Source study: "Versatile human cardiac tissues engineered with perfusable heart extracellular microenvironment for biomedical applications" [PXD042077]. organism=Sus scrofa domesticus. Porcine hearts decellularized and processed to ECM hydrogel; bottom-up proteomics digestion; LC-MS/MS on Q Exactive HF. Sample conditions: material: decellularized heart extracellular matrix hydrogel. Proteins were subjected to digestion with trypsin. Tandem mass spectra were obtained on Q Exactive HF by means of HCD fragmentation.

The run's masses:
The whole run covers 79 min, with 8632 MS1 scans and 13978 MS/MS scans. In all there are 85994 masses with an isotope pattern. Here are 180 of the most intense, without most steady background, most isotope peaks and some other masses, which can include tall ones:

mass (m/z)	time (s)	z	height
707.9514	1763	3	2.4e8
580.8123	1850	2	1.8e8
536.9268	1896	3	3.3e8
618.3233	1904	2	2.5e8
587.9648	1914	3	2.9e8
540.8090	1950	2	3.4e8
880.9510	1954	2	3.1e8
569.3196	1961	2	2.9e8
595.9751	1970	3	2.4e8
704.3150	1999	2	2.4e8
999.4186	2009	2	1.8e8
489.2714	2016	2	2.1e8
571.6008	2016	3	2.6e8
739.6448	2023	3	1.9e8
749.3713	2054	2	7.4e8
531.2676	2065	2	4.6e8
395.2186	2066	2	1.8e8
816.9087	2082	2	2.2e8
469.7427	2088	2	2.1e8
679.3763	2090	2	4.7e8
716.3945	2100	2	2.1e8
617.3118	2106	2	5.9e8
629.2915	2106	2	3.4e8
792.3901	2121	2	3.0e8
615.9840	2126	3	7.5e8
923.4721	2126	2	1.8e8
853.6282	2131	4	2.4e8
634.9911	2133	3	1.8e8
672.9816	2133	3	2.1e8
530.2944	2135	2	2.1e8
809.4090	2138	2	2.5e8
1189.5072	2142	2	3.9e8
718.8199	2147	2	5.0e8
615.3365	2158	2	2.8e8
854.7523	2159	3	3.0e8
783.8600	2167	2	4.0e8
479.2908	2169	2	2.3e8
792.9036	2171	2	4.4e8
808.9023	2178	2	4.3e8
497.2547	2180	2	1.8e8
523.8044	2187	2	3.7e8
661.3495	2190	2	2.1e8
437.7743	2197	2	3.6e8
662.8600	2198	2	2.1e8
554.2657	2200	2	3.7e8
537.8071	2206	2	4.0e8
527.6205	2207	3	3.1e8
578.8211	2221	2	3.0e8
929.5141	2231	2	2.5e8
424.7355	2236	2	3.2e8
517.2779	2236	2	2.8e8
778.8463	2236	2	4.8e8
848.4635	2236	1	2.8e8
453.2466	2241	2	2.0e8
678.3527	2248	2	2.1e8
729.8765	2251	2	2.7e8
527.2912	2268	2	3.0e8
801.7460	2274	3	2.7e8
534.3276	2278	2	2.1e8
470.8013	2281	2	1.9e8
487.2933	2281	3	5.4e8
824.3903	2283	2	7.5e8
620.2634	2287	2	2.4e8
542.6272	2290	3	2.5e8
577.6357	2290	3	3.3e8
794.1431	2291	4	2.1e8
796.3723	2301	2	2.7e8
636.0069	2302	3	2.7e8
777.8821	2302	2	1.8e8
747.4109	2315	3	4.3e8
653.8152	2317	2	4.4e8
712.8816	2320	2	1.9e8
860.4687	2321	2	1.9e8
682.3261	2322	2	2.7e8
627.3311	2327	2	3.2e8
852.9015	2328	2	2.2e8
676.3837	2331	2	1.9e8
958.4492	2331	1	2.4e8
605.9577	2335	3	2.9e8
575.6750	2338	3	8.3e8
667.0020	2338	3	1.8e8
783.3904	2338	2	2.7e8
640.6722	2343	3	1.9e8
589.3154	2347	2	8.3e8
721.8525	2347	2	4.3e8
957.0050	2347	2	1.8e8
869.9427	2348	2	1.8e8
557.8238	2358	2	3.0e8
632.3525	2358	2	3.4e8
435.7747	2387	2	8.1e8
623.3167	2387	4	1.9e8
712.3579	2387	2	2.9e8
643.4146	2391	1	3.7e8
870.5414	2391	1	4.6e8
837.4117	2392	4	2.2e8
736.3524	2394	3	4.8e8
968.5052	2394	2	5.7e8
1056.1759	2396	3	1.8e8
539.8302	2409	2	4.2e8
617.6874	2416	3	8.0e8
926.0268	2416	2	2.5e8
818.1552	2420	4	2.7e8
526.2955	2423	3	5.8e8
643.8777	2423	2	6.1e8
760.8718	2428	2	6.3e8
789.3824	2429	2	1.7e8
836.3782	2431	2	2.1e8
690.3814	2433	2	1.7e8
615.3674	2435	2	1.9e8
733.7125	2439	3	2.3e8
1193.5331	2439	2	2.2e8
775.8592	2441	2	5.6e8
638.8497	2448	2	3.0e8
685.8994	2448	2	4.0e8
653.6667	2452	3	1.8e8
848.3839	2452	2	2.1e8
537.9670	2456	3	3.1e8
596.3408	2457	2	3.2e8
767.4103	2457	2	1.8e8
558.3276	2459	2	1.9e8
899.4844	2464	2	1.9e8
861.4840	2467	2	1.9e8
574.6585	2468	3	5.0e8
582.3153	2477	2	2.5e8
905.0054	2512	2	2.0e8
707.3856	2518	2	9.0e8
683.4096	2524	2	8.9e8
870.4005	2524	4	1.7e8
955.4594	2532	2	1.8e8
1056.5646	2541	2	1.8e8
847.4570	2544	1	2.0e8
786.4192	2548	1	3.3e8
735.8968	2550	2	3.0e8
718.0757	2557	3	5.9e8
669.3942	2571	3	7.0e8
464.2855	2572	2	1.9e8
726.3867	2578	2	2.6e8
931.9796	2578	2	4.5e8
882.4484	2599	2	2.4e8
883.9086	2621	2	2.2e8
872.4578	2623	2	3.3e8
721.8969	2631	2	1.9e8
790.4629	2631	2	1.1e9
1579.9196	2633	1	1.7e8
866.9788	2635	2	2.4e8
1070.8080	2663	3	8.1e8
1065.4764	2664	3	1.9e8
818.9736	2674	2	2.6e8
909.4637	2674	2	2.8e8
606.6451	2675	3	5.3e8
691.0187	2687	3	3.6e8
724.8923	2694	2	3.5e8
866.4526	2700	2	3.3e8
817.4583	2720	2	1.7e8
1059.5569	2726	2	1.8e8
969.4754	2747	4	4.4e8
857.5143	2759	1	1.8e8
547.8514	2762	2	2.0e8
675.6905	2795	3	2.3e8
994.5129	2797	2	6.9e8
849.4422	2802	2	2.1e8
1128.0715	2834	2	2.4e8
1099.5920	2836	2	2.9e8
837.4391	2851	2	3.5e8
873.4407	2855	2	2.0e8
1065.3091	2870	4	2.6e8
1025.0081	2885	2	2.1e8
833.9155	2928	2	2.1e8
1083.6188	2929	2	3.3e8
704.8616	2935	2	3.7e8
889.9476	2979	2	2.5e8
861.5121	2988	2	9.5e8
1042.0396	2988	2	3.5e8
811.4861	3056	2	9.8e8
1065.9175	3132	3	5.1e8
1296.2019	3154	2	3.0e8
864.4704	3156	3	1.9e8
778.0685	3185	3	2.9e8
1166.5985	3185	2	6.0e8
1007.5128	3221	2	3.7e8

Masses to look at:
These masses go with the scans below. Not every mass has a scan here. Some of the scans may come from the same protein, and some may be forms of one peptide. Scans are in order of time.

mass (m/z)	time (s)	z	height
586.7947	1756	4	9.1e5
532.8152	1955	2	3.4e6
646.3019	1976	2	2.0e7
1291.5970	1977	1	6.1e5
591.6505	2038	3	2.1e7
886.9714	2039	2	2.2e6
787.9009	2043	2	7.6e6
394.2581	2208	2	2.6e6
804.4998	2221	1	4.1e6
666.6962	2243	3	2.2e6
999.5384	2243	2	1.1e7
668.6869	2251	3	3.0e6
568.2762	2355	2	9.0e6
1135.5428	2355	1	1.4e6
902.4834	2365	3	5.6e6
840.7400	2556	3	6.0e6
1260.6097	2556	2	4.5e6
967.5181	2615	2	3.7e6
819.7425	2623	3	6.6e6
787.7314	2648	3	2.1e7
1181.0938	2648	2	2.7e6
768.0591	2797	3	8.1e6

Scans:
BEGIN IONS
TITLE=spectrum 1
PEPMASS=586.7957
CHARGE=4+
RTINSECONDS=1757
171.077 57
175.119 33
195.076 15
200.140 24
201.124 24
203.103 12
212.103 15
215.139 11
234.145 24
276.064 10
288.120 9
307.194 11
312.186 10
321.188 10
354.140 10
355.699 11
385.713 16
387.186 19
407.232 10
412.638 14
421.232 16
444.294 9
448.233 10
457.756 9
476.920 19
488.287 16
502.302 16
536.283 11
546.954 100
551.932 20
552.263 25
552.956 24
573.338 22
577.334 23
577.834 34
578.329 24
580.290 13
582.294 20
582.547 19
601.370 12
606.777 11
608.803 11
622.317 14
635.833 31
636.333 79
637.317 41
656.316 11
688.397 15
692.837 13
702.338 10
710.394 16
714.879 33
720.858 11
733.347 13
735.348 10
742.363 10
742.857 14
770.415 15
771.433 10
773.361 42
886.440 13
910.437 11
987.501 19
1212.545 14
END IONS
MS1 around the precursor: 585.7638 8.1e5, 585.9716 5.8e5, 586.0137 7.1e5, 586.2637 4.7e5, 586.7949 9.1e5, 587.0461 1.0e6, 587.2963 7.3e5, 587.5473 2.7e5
Suggested sequence: [Carbamidomethyl]-GLRKEEATEGASATLHC[Carbamidomethyl]ELSK (confidence 0.50); alternatively GLRK[Carbamidomethyl]EEATEGASATLHC[Carbamidomethyl]ELSK (confidence 0.15); alternatively GLRKE[Carbamidomethyl]EATEGASATLHC[Carbamidomethyl]ELSK (confidence 0.10)
The fragments leave the site open.
Annotation (top candidate): 234.15: y2, 773.36: y6, 387.19: y6++, 886.44: y7, 987.50: y8, 608.80: y11++, 637.32: y12++, 321.19: b5++, 770.42: b6, 385.71: b6++, 421.23: b7++, 536.28: b9++, 733.35: b20+++, 692.84: y13-H2O++, 312.19: b5-H2O++, 720.86: b14-H2O++, 200.14: a2, 582.29: precursor-H2O++++, 582.55: precursor-NH3++++, 288.12: TEG internal

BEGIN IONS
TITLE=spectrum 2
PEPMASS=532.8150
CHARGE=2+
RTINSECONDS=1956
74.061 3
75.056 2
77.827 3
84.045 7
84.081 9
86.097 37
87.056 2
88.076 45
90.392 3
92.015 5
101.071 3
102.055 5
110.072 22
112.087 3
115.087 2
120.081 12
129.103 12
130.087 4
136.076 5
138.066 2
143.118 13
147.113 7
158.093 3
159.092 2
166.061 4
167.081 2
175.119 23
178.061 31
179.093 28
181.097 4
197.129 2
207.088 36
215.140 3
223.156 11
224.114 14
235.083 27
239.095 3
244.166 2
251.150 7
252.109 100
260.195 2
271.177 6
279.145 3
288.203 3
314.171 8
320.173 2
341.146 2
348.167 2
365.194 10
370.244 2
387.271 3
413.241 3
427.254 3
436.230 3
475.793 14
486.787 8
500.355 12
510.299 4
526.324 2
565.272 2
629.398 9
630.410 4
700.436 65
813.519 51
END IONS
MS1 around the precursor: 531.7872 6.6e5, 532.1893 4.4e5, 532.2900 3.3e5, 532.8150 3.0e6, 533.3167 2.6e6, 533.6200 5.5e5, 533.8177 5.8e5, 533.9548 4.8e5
Suggested sequence: [Carbamidomethyl]-GHIAELVLR (confidence 0.75); alternatively GH[Carbamidomethyl]IAELVLR (confidence 0.05)
The fragments leave the site open.
Annotation (top candidate): 175.12: y1, 288.20: y2, 387.27: y3, 500.36: y4, 629.40: y5, 700.44: y6, 813.52: y7, 475.79: y8++, 252.11: b2, 365.19: b3, 436.23: b4, 565.27: b5, 158.09: y1-NH3, 271.18: y2-NH3, 370.24: y3-NH3, 87.06: a1, 224.11: a2, 223.16: HI-CO internal, 251.15: HI internal, 314.17: IAE internal, 413.24: AELV internal, 427.25: IAEL internal, 84.05: imm E-H2O, 86.10: imm L/I, 102.06: imm E, 110.07: imm H, 112.09: imm R-NH3

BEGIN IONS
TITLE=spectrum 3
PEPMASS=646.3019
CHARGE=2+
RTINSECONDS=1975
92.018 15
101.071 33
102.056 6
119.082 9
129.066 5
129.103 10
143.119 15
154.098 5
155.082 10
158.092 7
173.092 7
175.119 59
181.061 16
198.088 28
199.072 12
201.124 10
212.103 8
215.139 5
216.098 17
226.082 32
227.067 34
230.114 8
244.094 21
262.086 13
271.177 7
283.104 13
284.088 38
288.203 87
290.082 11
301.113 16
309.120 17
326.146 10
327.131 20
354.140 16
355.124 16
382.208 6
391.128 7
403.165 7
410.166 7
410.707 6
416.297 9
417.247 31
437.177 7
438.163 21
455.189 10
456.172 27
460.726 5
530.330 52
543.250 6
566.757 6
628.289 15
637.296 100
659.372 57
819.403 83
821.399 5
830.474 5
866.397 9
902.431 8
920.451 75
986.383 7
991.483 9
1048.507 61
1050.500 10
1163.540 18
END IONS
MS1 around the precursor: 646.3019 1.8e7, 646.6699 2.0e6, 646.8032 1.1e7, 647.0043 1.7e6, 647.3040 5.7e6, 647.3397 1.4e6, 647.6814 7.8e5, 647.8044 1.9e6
Suggested sequence: QDGATC[Carbamidomethyl]ELEIR (confidence 0.99)
Annotation: 175.12: y1, 288.20: y2, 417.25: y3, 530.33: y4, 659.37: y5, 819.40: y6, 920.45: y7, 460.73: y7++, 991.48: y8, 1048.51: y9, 1163.54: y10, 244.09: b2, 301.11: b3, 158.09: y1-NH3, 271.18: y2-NH3, 902.43: y7-H2O, 226.08: b2-H2O, 227.07: b2-NH3, 283.10: b3-H2O, 284.09: b3-NH3, 354.14: b4-H2O, 355.12: b4-NH3, 455.19: b5-H2O, 456.17: b5-NH3, 986.38: b9-H2O, 101.07: a1, 216.10: a2, 637.30: precursor-H2O++, 129.07: GA internal, 155.08: AT-H2O internal, 173.09: AT internal, 212.10: GAT-H2O internal, 230.11: GAT internal, 262.09: TC[Carbamidomethyl] internal, 290.08: C[Carbamidomethyl]E internal, 391.13: TC[Carbamidomethyl]E internal, 403.17: C[Carbamidomethyl]EL internal, 102.06: imm E

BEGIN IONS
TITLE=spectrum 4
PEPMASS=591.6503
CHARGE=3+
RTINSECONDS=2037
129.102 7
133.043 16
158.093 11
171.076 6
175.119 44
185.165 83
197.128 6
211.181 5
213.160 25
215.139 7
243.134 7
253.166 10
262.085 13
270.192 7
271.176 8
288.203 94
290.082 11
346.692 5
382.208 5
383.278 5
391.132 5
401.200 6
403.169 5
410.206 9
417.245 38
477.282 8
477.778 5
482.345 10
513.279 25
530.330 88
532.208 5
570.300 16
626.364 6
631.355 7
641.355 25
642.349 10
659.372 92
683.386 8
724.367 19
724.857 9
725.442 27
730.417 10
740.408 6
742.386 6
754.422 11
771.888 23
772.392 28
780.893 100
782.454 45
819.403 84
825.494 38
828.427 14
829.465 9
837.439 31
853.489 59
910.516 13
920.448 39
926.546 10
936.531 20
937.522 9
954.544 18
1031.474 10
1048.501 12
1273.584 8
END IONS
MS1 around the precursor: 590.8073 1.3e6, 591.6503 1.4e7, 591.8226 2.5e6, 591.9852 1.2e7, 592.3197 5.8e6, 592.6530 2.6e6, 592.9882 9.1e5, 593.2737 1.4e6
Relative to scan 3, this peptide measures about 481.34 Da heavier. Shared peaks include scan 3's y1, y2, y3, y4, y5, y6, y7 and y9. Shifted by that mass: scan 3's b3 to 782.45 (b7 here).
Suggested sequence: VILRQDGATC[Carbamidomethyl]ELEIR (confidence 0.99)
Annotation: 175.12: y1, 288.20: y2, 417.25: y3, 530.33: y4, 659.37: y5, 819.40: y6, 410.21: y6++, 920.45: y7, 1048.50: y9, 780.89: y13++, 837.44: y14++, 213.16: b2, 482.35: b4, 782.45: b7, 853.49: b8, 954.54: b9, 158.09: y1-NH3, 270.19: y2-H2O, 271.18: y2-NH3, 642.35: y5-NH3, 401.20: y6-H2O++, 1031.47: y9-NH3, 1273.58: y11-H2O, 771.89: y13-H2O++, 828.43: y14-H2O++, 936.53: b9-H2O, 185.17: a2, 825.49: a8, 926.55: a9, 215.14: EL-CO internal, 243.13: EL internal, 262.09: TC[Carbamidomethyl] internal, 290.08: C[Carbamidomethyl]E internal, 383.28: ILR internal, 391.13: TC[Carbamidomethyl]E internal, 513.28: LRQD internal, 532.21: C[Carbamidomethyl]ELE internal, 133.04: imm C(cam), 772.39: y13-H2O++ iso1

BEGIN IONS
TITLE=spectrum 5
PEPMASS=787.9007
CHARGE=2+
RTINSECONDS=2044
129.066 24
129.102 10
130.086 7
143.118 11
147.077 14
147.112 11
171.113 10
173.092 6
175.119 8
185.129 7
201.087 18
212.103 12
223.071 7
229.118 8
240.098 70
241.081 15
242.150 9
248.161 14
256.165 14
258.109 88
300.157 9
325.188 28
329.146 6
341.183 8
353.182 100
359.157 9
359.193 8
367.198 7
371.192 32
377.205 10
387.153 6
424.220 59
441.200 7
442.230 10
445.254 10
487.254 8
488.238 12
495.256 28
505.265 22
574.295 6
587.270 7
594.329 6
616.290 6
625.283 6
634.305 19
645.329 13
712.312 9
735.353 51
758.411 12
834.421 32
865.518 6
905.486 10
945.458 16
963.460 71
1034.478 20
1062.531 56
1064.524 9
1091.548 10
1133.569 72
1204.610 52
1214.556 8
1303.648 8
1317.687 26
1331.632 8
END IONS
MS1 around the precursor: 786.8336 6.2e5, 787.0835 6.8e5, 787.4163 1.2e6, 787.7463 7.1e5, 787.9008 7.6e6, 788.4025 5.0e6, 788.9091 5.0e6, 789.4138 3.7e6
Suggested sequence: EQLAAVEVTEQETK (confidence 0.99)
Annotation: 147.11: y1, 248.16: y2, 377.21: y3, 505.27: y4, 634.31: y5, 735.35: y6, 834.42: y7, 963.46: y8, 1062.53: y9, 1133.57: y10, 1204.61: y11, 1317.69: y12, 258.11: b2, 371.19: b3, 442.23: b4, 129.10: y1-H2O, 130.09: y1-NH3, 359.19: y3-H2O, 487.25: y4-H2O, 488.24: y4-NH3, 616.29: y5-H2O, 945.46: y8-H2O, 240.10: b2-H2O, 241.08: b2-NH3, 353.18: b3-H2O, 424.22: b4-H2O, 495.26: b5-H2O, 594.33: b6-H2O, 143.12: AV-CO internal, 171.11: AV internal, 185.13: LA internal, 229.12: VE internal, 242.15: QL internal, 256.17: LAA internal, 300.16: AVE internal, 359.16: TEQ internal, 387.15: EQE internal

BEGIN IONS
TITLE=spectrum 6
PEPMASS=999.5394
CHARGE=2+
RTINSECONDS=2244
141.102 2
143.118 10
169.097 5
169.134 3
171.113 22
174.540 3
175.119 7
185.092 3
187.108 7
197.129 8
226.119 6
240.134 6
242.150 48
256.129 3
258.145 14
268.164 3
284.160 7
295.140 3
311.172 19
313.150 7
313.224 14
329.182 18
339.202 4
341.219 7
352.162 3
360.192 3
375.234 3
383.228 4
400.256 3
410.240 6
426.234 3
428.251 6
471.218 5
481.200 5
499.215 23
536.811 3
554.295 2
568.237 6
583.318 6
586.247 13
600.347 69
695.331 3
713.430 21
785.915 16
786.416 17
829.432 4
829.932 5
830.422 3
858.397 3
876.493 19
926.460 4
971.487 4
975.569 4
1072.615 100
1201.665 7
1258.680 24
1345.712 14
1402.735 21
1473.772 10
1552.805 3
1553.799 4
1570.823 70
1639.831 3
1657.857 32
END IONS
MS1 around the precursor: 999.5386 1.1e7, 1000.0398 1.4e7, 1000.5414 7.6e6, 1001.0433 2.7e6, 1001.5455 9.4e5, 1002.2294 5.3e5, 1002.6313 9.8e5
Suggested sequence: VAAVSPAGSGEPVYLPQTVR (confidence 0.99)
Annotation: 175.12: y1, 375.23: y3, 600.35: y5, 713.43: y6, 876.49: y7, 975.57: y8, 1072.62: y9, 1201.67: y10, 1258.68: y11, 1345.71: y12, 1402.74: y13, 1473.77: y14, 1570.82: y15, 785.92: y15++, 1657.86: y16, 829.43: y16++, 171.11: b2, 242.15: b3, 341.22: b4, 428.25: b5, 926.46: b11, 583.32: y5-NH3, 1552.81: y15-H2O, 1553.80: y15-NH3, 1639.83: y16-H2O, 410.24: b5-H2O, 143.12: a2, 313.22: a4, 400.26: a5, 141.10: PA-CO internal, 169.10: PA internal, 169.13: PV-CO internal, 185.09: SP internal, 187.11: VS internal, 197.13: PV internal, 226.12: PQ internal, 240.13: AVS-H2O internal, 256.13: SPA internal, 258.15: AVS internal, 284.16: VSP internal, 311.17: QTV-H2O internal, 313.15: SPAG internal, 329.18: QTV internal, 339.20: LPQ internal, 360.19: PVY internal, 426.23: PQTV internal, 499.22: PAGSGE internal, 786.42: y15++ iso1, 829.93: y16++ iso1

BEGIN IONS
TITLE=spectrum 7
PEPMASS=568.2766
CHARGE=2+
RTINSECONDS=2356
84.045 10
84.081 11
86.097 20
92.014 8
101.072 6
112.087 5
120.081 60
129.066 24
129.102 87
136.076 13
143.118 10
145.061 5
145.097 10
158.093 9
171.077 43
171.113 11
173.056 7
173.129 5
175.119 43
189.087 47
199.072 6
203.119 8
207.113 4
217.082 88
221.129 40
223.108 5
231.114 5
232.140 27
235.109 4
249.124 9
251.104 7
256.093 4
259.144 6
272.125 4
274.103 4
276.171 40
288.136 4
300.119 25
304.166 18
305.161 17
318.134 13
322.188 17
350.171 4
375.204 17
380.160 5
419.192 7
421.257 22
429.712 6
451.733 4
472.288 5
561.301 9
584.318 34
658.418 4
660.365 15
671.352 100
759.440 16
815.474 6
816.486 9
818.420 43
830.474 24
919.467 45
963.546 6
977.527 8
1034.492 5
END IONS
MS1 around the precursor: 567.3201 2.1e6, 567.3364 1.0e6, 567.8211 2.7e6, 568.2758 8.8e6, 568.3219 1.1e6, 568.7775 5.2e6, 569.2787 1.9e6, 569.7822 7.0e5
Suggested sequence: TDTFSYVFR (confidence 0.99)
Annotation: 175.12: y1, 322.19: y2, 421.26: y3, 584.32: y4, 671.35: y5, 818.42: y6, 919.47: y7, 1034.49: y8, 217.08: b2, 318.13: b3, 158.09: y1-NH3, 305.16: y2-NH3, 199.07: b2-H2O, 300.12: b3-H2O, 189.09: a2, 207.11: FS-CO internal, 221.13: TF-CO internal, 223.11: SY-CO internal, 231.11: TF-H2O internal, 235.11: FS internal, 249.12: TF internal, 251.10: SY internal, 350.17: SYV internal, 112.09: imm R-NH3, 120.08: imm F, 136.08: imm Y

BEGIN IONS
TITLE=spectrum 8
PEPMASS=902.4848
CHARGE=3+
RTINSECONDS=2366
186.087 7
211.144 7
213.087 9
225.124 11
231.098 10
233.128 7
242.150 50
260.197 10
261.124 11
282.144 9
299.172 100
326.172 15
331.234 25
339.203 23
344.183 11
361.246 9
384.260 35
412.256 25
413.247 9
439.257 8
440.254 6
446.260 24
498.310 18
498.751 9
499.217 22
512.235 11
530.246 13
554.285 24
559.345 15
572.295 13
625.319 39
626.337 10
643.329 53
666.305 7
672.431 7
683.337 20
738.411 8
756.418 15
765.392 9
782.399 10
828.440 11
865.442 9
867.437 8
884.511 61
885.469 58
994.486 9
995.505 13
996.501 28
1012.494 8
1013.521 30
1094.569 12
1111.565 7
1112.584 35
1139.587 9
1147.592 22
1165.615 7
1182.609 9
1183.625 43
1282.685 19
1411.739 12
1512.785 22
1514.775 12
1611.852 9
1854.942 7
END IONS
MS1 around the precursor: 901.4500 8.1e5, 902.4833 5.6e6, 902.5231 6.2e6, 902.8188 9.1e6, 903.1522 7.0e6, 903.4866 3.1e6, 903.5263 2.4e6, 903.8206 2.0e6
Suggested sequence: LQGLPLQTNEVTEVAVQGGC[Carbamidomethyl]IHTLK (confidence 0.99)
Annotation: 260.20: y2, 361.25: y3, 828.44: y7, 885.47: y8, 1013.52: y9, 1112.58: y10, 1183.63: y11, 1282.69: y12, 1411.74: y13, 1512.79: y14, 1611.85: y15, 1854.94: y17, 1147.59: y21++, 242.15: b2, 299.17: b3, 412.26: b4, 995.51: y9-H2O, 996.50: y9-NH3, 498.75: y9-NH3++, 1165.62: y11-H2O, 225.12: b2-NH3, 282.14: b3-NH3, 384.26: a4, 186.09: QG internal, 211.14: LP internal, 213.09: TE-H2O internal, 231.10: TE internal, 339.20: PLQ internal, 440.25: PLQT internal, 683.34: PLQTNE internal

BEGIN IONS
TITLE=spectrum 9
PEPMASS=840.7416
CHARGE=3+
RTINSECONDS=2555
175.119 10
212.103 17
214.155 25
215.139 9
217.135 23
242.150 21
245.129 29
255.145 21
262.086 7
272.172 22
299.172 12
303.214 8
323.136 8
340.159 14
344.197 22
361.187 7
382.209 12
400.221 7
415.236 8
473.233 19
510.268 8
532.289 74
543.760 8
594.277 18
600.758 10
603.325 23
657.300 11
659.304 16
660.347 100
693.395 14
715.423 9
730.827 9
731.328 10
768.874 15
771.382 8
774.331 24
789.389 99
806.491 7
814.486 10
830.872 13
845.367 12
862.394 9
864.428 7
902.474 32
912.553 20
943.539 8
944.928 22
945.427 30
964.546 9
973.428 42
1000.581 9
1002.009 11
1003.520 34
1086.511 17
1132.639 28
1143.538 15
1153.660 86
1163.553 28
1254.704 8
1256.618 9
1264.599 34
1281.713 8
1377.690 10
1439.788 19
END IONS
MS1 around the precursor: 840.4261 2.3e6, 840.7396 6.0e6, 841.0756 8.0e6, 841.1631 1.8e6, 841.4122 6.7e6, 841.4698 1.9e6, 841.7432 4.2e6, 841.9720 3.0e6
Suggested sequence: AVPFVEGEDAQITC[Carbamidomethyl]TIEGAPYPR (confidence 0.99)
Annotation: 175.12: y1, 272.17: y2, 532.29: y4, 603.33: y5, 660.35: y6, 789.39: y7, 902.47: y8, 1003.52: y9, 1163.55: y10, 1264.60: y11, 1377.69: y12, 415.24: b4, 1143.54: b11, 1256.62: b12, 255.15: y2-NH3, 771.38: y7-H2O, 214.16: QI-CO internal, 215.14: IT internal, 217.14: PF-CO internal, 242.15: QI internal, 245.13: PF internal, 262.09: TC[Carbamidomethyl] internal, 344.20: VPF internal, 659.30: PFVEGE internal

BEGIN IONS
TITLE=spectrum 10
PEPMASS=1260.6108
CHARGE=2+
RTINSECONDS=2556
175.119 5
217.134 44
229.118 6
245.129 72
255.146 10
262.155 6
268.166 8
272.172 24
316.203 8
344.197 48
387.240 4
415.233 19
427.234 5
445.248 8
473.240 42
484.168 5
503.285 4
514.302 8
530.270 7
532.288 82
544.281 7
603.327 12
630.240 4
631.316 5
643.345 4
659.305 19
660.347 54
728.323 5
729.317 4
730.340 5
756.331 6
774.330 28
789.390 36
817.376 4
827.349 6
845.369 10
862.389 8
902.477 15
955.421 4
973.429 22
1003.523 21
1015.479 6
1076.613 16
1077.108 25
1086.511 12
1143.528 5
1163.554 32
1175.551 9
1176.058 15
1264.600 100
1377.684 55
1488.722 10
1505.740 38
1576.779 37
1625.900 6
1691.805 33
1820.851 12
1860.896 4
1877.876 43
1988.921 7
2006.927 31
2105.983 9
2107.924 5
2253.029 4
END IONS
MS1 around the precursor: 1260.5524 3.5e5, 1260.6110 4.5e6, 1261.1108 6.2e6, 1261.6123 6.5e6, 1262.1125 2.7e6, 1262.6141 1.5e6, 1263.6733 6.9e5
Same neutral mass as scan 9, in a different charge state and at about the same time. The peaks in common include scan 9's y5, y6, y7, y8, y9, y10, y11 and y12.
Suggested sequence: AVPFVEGEDAQITC[Carbamidomethyl]TIEGAPYPR (confidence 0.99)
Annotation: 175.12: y1, 272.17: y2, 532.29: y4, 603.33: y5, 660.35: y6, 789.39: y7, 902.48: y8, 1003.52: y9, 1163.55: y10, 1264.60: y11, 1377.68: y12, 1505.74: y13, 1576.78: y14, 1691.81: y15, 1820.85: y16, 1877.88: y17, 2006.93: y18, 2105.98: y19, 2253.03: y20, 1175.55: y21++, 268.17: b3, 415.23: b4, 514.30: b5, 643.35: b6, 1015.48: b10, 1143.53: b11, 1988.92: b19, 255.15: y2-NH3, 1488.72: y13-NH3, 387.24: a4, 217.13: PF-CO internal, 229.12: VE internal, 245.13: PF internal, 344.20: VPF internal, 473.24: PFVE internal, 659.31: PFVEGE internal, 1176.06: y21++ iso1

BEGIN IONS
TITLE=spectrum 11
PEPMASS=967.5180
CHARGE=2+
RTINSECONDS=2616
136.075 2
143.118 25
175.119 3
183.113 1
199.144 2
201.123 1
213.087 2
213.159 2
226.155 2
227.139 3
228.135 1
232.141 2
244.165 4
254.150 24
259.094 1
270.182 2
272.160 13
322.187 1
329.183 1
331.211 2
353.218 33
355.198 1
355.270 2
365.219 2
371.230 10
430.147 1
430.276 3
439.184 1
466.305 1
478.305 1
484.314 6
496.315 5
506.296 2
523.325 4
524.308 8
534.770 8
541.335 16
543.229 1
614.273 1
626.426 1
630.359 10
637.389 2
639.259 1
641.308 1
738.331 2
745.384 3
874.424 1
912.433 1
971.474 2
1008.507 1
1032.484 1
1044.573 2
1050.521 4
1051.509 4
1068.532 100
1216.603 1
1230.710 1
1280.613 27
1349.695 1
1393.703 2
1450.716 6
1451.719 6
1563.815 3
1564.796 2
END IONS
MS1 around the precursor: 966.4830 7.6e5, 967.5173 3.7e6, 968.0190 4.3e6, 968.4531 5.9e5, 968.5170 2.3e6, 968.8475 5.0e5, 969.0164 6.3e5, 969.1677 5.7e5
Suggested sequence: [Carbamidomethyl]-LTVLGLPDPPEDAEVVGR (confidence 0.60)
Annotation: 175.12: y1, 232.14: y2, 331.21: y3, 430.28: y4, 630.36: y6, 745.38: y7, 874.42: y8, 971.47: y9, 1068.53: y10, 534.77: y10++, 1280.61: y12, 1393.70: y13, 1450.72: y14, 1563.82: y15, 272.16: b2, 371.23: b3, 484.31: b4, 541.34: b5, 1050.52: y10-H2O, 1051.51: y10-NH3, 254.15: b2-H2O, 353.22: b3-H2O, 466.31: b4-H2O, 523.33: b5-H2O, 143.12: a1, 244.17: a2, 183.11: TV-H2O internal, 199.14: VV internal, 201.12: TV internal, 213.09: PD internal, 213.16: VL internal, 270.18: VLG internal, 439.18: DPPE internal, 639.26: PPEDAE internal, 1451.72: y14 iso1

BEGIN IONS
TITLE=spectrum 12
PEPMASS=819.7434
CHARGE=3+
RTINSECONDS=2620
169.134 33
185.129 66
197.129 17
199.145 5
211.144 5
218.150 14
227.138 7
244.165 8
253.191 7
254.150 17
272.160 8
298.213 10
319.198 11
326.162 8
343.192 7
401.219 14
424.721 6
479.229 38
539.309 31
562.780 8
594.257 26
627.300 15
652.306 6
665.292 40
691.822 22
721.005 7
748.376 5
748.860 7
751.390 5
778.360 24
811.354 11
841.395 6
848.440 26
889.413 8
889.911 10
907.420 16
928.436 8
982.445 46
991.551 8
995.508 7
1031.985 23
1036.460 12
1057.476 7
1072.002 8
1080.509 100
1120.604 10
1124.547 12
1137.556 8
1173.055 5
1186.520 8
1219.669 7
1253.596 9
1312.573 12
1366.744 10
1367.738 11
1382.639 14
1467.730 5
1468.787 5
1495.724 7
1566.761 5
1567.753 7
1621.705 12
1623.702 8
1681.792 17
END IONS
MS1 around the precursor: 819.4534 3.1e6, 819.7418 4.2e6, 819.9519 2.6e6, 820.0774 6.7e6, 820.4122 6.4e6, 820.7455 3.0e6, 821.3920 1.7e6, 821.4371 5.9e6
Suggested sequence: LALPVWRPPDFEEELADC[Carbamidomethyl]TAK (confidence 0.99)
Annotation: 218.15: y2, 319.20: y3, 479.23: y4, 594.26: y5, 665.29: y6, 907.42: y8, 1036.46: y9, 1312.57: y11, 1621.71: y14, 811.35: y14++, 889.41: y15++, 982.45: y16++, 1031.99: y17++, 1080.51: y18++, 185.13: b2, 298.21: b3, 1072.00: y18-NH3++, 169.13: PV-CO internal, 197.13: PV internal, 211.14: LP internal, 539.31: PVWR internal, 889.91: y15++ iso1

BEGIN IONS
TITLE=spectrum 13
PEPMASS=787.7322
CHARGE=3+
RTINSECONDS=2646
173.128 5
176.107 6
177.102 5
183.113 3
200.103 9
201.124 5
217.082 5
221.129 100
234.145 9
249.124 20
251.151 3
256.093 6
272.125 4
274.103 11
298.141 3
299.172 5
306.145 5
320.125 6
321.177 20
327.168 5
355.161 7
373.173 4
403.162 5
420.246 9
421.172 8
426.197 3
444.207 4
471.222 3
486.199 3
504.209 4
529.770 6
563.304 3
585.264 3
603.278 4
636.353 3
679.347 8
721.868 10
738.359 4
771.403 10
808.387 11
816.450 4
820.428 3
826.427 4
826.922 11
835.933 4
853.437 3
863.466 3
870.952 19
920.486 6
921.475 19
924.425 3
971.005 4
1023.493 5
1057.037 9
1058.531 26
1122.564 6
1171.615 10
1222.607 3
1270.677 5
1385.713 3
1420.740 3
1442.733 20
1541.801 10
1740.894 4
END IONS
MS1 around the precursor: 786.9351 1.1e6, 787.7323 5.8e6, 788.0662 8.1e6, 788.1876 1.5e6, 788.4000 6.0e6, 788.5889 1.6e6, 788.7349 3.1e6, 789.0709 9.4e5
Suggested sequence: TFGDTVAQVGDVLHLEC[Carbamidomethyl]VVSSK (confidence 0.99)
Annotation: 234.15: y2, 321.18: y3, 420.25: y4, 679.35: y6, 808.39: y7, 921.48: y8, 1058.53: y9, 529.77: y9++, 1171.62: y10, 1270.68: y11, 1385.71: y12, 1442.73: y13, 721.87: y13++, 1541.80: y14, 771.40: y14++, 1740.89: y16, 870.95: y16++, 920.49: y17++, 971.01: y18++, 1057.04: y20++, 249.12: b2, 306.15: b3, 421.17: b4, 826.43: y15-H2O++, 826.92: y15-NH3++, 403.16: b4-H2O, 504.21: b5-H2O, 603.28: b6-H2O, 221.13: a2, 173.13: TV-CO internal, 183.11: TV-H2O internal, 200.10: AQ internal, 201.12: TV internal, 217.08: DT internal, 251.15: LH internal, 256.09: GDT-H2O internal, 272.13: VGD internal, 274.10: GDT internal, 299.17: VAQ internal, 320.13: FGD internal, 373.17: GDTV internal

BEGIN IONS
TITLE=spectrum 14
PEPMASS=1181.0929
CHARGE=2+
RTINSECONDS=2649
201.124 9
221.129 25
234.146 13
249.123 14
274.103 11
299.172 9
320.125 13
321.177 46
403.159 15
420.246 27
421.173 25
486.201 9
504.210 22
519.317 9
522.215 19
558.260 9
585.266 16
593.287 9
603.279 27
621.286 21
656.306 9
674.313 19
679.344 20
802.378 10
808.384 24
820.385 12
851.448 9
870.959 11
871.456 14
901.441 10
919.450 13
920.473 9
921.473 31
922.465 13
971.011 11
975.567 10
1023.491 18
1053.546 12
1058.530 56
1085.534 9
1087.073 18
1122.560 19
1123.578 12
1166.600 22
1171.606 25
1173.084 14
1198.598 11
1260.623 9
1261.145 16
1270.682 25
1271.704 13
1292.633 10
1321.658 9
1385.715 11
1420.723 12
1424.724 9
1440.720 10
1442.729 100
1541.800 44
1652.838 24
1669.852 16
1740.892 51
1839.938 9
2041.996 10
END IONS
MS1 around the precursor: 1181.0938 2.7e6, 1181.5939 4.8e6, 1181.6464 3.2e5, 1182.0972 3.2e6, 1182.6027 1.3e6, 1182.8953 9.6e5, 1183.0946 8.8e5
Same neutral mass as scan 13, at another charge and at about the same time. The peaks in common include scan 13's y11, y12, y13, y14, y16, y16++, y17++ and y18++.
Suggested sequence: TFGDTVAQVGDVLHLEC[Carbamidomethyl]VVSSK (confidence 0.99)
Annotation: 234.15: y2, 321.18: y3, 420.25: y4, 519.32: y5, 679.34: y6, 808.38: y7, 921.47: y8, 1058.53: y9, 1171.61: y10, 1270.68: y11, 1385.72: y12, 1442.73: y13, 1541.80: y14, 1669.85: y15, 1740.89: y16, 870.96: y16++, 1839.94: y17, 920.47: y17++, 971.01: y18++, 249.12: b2, 421.17: b4, 522.22: b5, 621.29: b6, 820.39: b8, 919.45: b9, 1440.72: b14, 1424.72: y13-H2O, 1652.84: y15-NH3, 403.16: b4-H2O, 504.21: b5-H2O, 603.28: b6-H2O, 674.31: b7-H2O, 802.38: b8-H2O, 901.44: b9-H2O, 221.13: a2, 201.12: TV internal, 274.10: GDT internal, 299.17: VAQ internal, 320.13: FGD internal, 871.46: y16++ iso1

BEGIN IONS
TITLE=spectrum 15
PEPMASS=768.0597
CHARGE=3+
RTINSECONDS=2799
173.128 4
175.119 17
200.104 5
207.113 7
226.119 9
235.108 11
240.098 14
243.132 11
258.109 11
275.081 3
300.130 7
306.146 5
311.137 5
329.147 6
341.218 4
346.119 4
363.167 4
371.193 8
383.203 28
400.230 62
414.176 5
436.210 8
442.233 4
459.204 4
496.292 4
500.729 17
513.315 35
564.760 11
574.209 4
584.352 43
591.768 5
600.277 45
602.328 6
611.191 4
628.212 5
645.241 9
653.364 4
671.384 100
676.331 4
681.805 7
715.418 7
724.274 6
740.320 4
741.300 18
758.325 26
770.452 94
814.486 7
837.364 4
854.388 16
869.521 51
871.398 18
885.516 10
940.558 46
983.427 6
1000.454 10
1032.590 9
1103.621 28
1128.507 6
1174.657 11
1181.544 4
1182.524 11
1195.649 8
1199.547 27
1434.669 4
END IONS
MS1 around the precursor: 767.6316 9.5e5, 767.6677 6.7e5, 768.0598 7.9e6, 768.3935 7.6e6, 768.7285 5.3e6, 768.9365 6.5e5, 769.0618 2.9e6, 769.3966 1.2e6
Suggested sequence: NGQNC[Carbamidomethyl]ALLEQAYAVVSALPQR (confidence 0.99)
Annotation: 175.12: y1, 400.23: y3, 513.32: y4, 584.35: y5, 671.38: y6, 770.45: y7, 869.52: y8, 940.56: y9, 1103.62: y10, 1174.66: y11, 300.13: b3, 414.18: b4, 574.21: b5, 645.24: b6, 758.33: b7, 1000.45: b9, 1128.51: b10, 1199.55: b11, 383.20: y3-NH3, 496.29: y4-NH3, 628.21: b6-NH3, 740.32: b7-H2O, 741.30: b7-NH3, 854.39: b8-NH3, 983.43: b9-NH3, 1181.54: b11-H2O, 1182.52: b11-NH3, 200.10: QA internal, 207.11: AY-CO internal, 226.12: PQ internal, 235.11: AY internal, 240.10: EQ-H2O internal, 243.13: LE internal, 258.11: EQ internal, 275.08: NC[Carbamidomethyl] internal, 306.15: AYA internal, 311.14: EQA-H2O internal, 329.15: EQA internal, 346.12: NC[Carbamidomethyl]A internal, 363.17: QAY internal, 371.19: LEQ internal, 442.23: LEQA internal, 459.20: NC[Carbamidomethyl]AL internal

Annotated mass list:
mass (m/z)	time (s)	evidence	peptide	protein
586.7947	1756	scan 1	[Carbamidomethyl]-GLRKEEATEGASATLHC[Carbamidomethyl]ELSK (only a guess)	non-specific serine/threonine protein kinase (A0A8D1NFF7), if the peptide is right
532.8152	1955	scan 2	[Carbamidomethyl]-GHIAELVLR (site uncertain)	non-specific serine/threonine protein kinase (A0A8D1NFF7)
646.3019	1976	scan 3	QDGATC[Carbamidomethyl]ELEIR	non-specific serine/threonine protein kinase (A0A8D1NFF7)
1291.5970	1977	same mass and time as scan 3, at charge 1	QDGATC[Carbamidomethyl]ELEIR	non-specific serine/threonine protein kinase (A0A8D1NFF7)
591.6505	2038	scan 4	VILRQDGATC[Carbamidomethyl]ELEIR	non-specific serine/threonine protein kinase (A0A8D1NFF7)
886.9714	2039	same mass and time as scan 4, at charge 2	VILRQDGATC[Carbamidomethyl]ELEIR	non-specific serine/threonine protein kinase (A0A8D1NFF7)
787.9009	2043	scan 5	EQLAAVEVTEQETK	non-specific serine/threonine protein kinase (A0A8D1NFF7)
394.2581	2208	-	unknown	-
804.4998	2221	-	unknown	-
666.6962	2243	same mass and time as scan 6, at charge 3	VAAVSPAGSGEPVYLPQTVR	non-specific serine/threonine protein kinase (A0A8D1NFF7)
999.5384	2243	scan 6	VAAVSPAGSGEPVYLPQTVR	non-specific serine/threonine protein kinase (A0A8D1NFF7)
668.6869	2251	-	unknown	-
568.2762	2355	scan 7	TDTFSYVFR	non-specific serine/threonine protein kinase (A0A8D1NFF7)
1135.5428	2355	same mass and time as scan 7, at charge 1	TDTFSYVFR	non-specific serine/threonine protein kinase (A0A8D1NFF7)
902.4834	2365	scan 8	LQGLPLQTNEVTEVAVQGGC[Carbamidomethyl]IHTLK	non-specific serine/threonine protein kinase (A0A8D1NFF7)
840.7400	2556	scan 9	AVPFVEGEDAQITC[Carbamidomethyl]TIEGAPYPR	non-specific serine/threonine protein kinase (A0A8D1NFF7)
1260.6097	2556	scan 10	AVPFVEGEDAQITC[Carbamidomethyl]TIEGAPYPR	non-specific serine/threonine protein kinase (A0A8D1NFF7)
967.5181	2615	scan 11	[Carbamidomethyl]-LTVLGLPDPPEDAEVVGR (uncertain)	non-specific serine/threonine protein kinase (A0A8D1NFF7), if the peptide is right
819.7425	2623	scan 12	LALPVWRPPDFEEELADC[Carbamidomethyl]TAK	non-specific serine/threonine protein kinase (A0A8D1NFF7)
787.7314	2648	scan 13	TFGDTVAQVGDVLHLEC[Carbamidomethyl]VVSSK	non-specific serine/threonine protein kinase (A0A8D1NFF7)
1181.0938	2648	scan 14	TFGDTVAQVGDVLHLEC[Carbamidomethyl]VVSSK	non-specific serine/threonine protein kinase (A0A8D1NFF7)
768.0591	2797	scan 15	NGQNC[Carbamidomethyl]ALLEQAYAVVSALPQR	non-specific serine/threonine protein kinase (A0A8D1NFF7)

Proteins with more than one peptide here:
- Scans 2, 3, 4, 5, 6, 7, 8, 9, 10, 12, 13, 14 and 15: 11 peptides of non-specific serine/threonine protein kinase (A0A8D1NFF7). These scans cover residues 3909-3923, 4508-4516, 4765-4789, 5172-5191, 5474-5495, 6408-6428, 6495-6503, 6553-6573, 6663-6685 and 6760-6773 of its 7155 residues. Scans 1 and 11 may belong here too.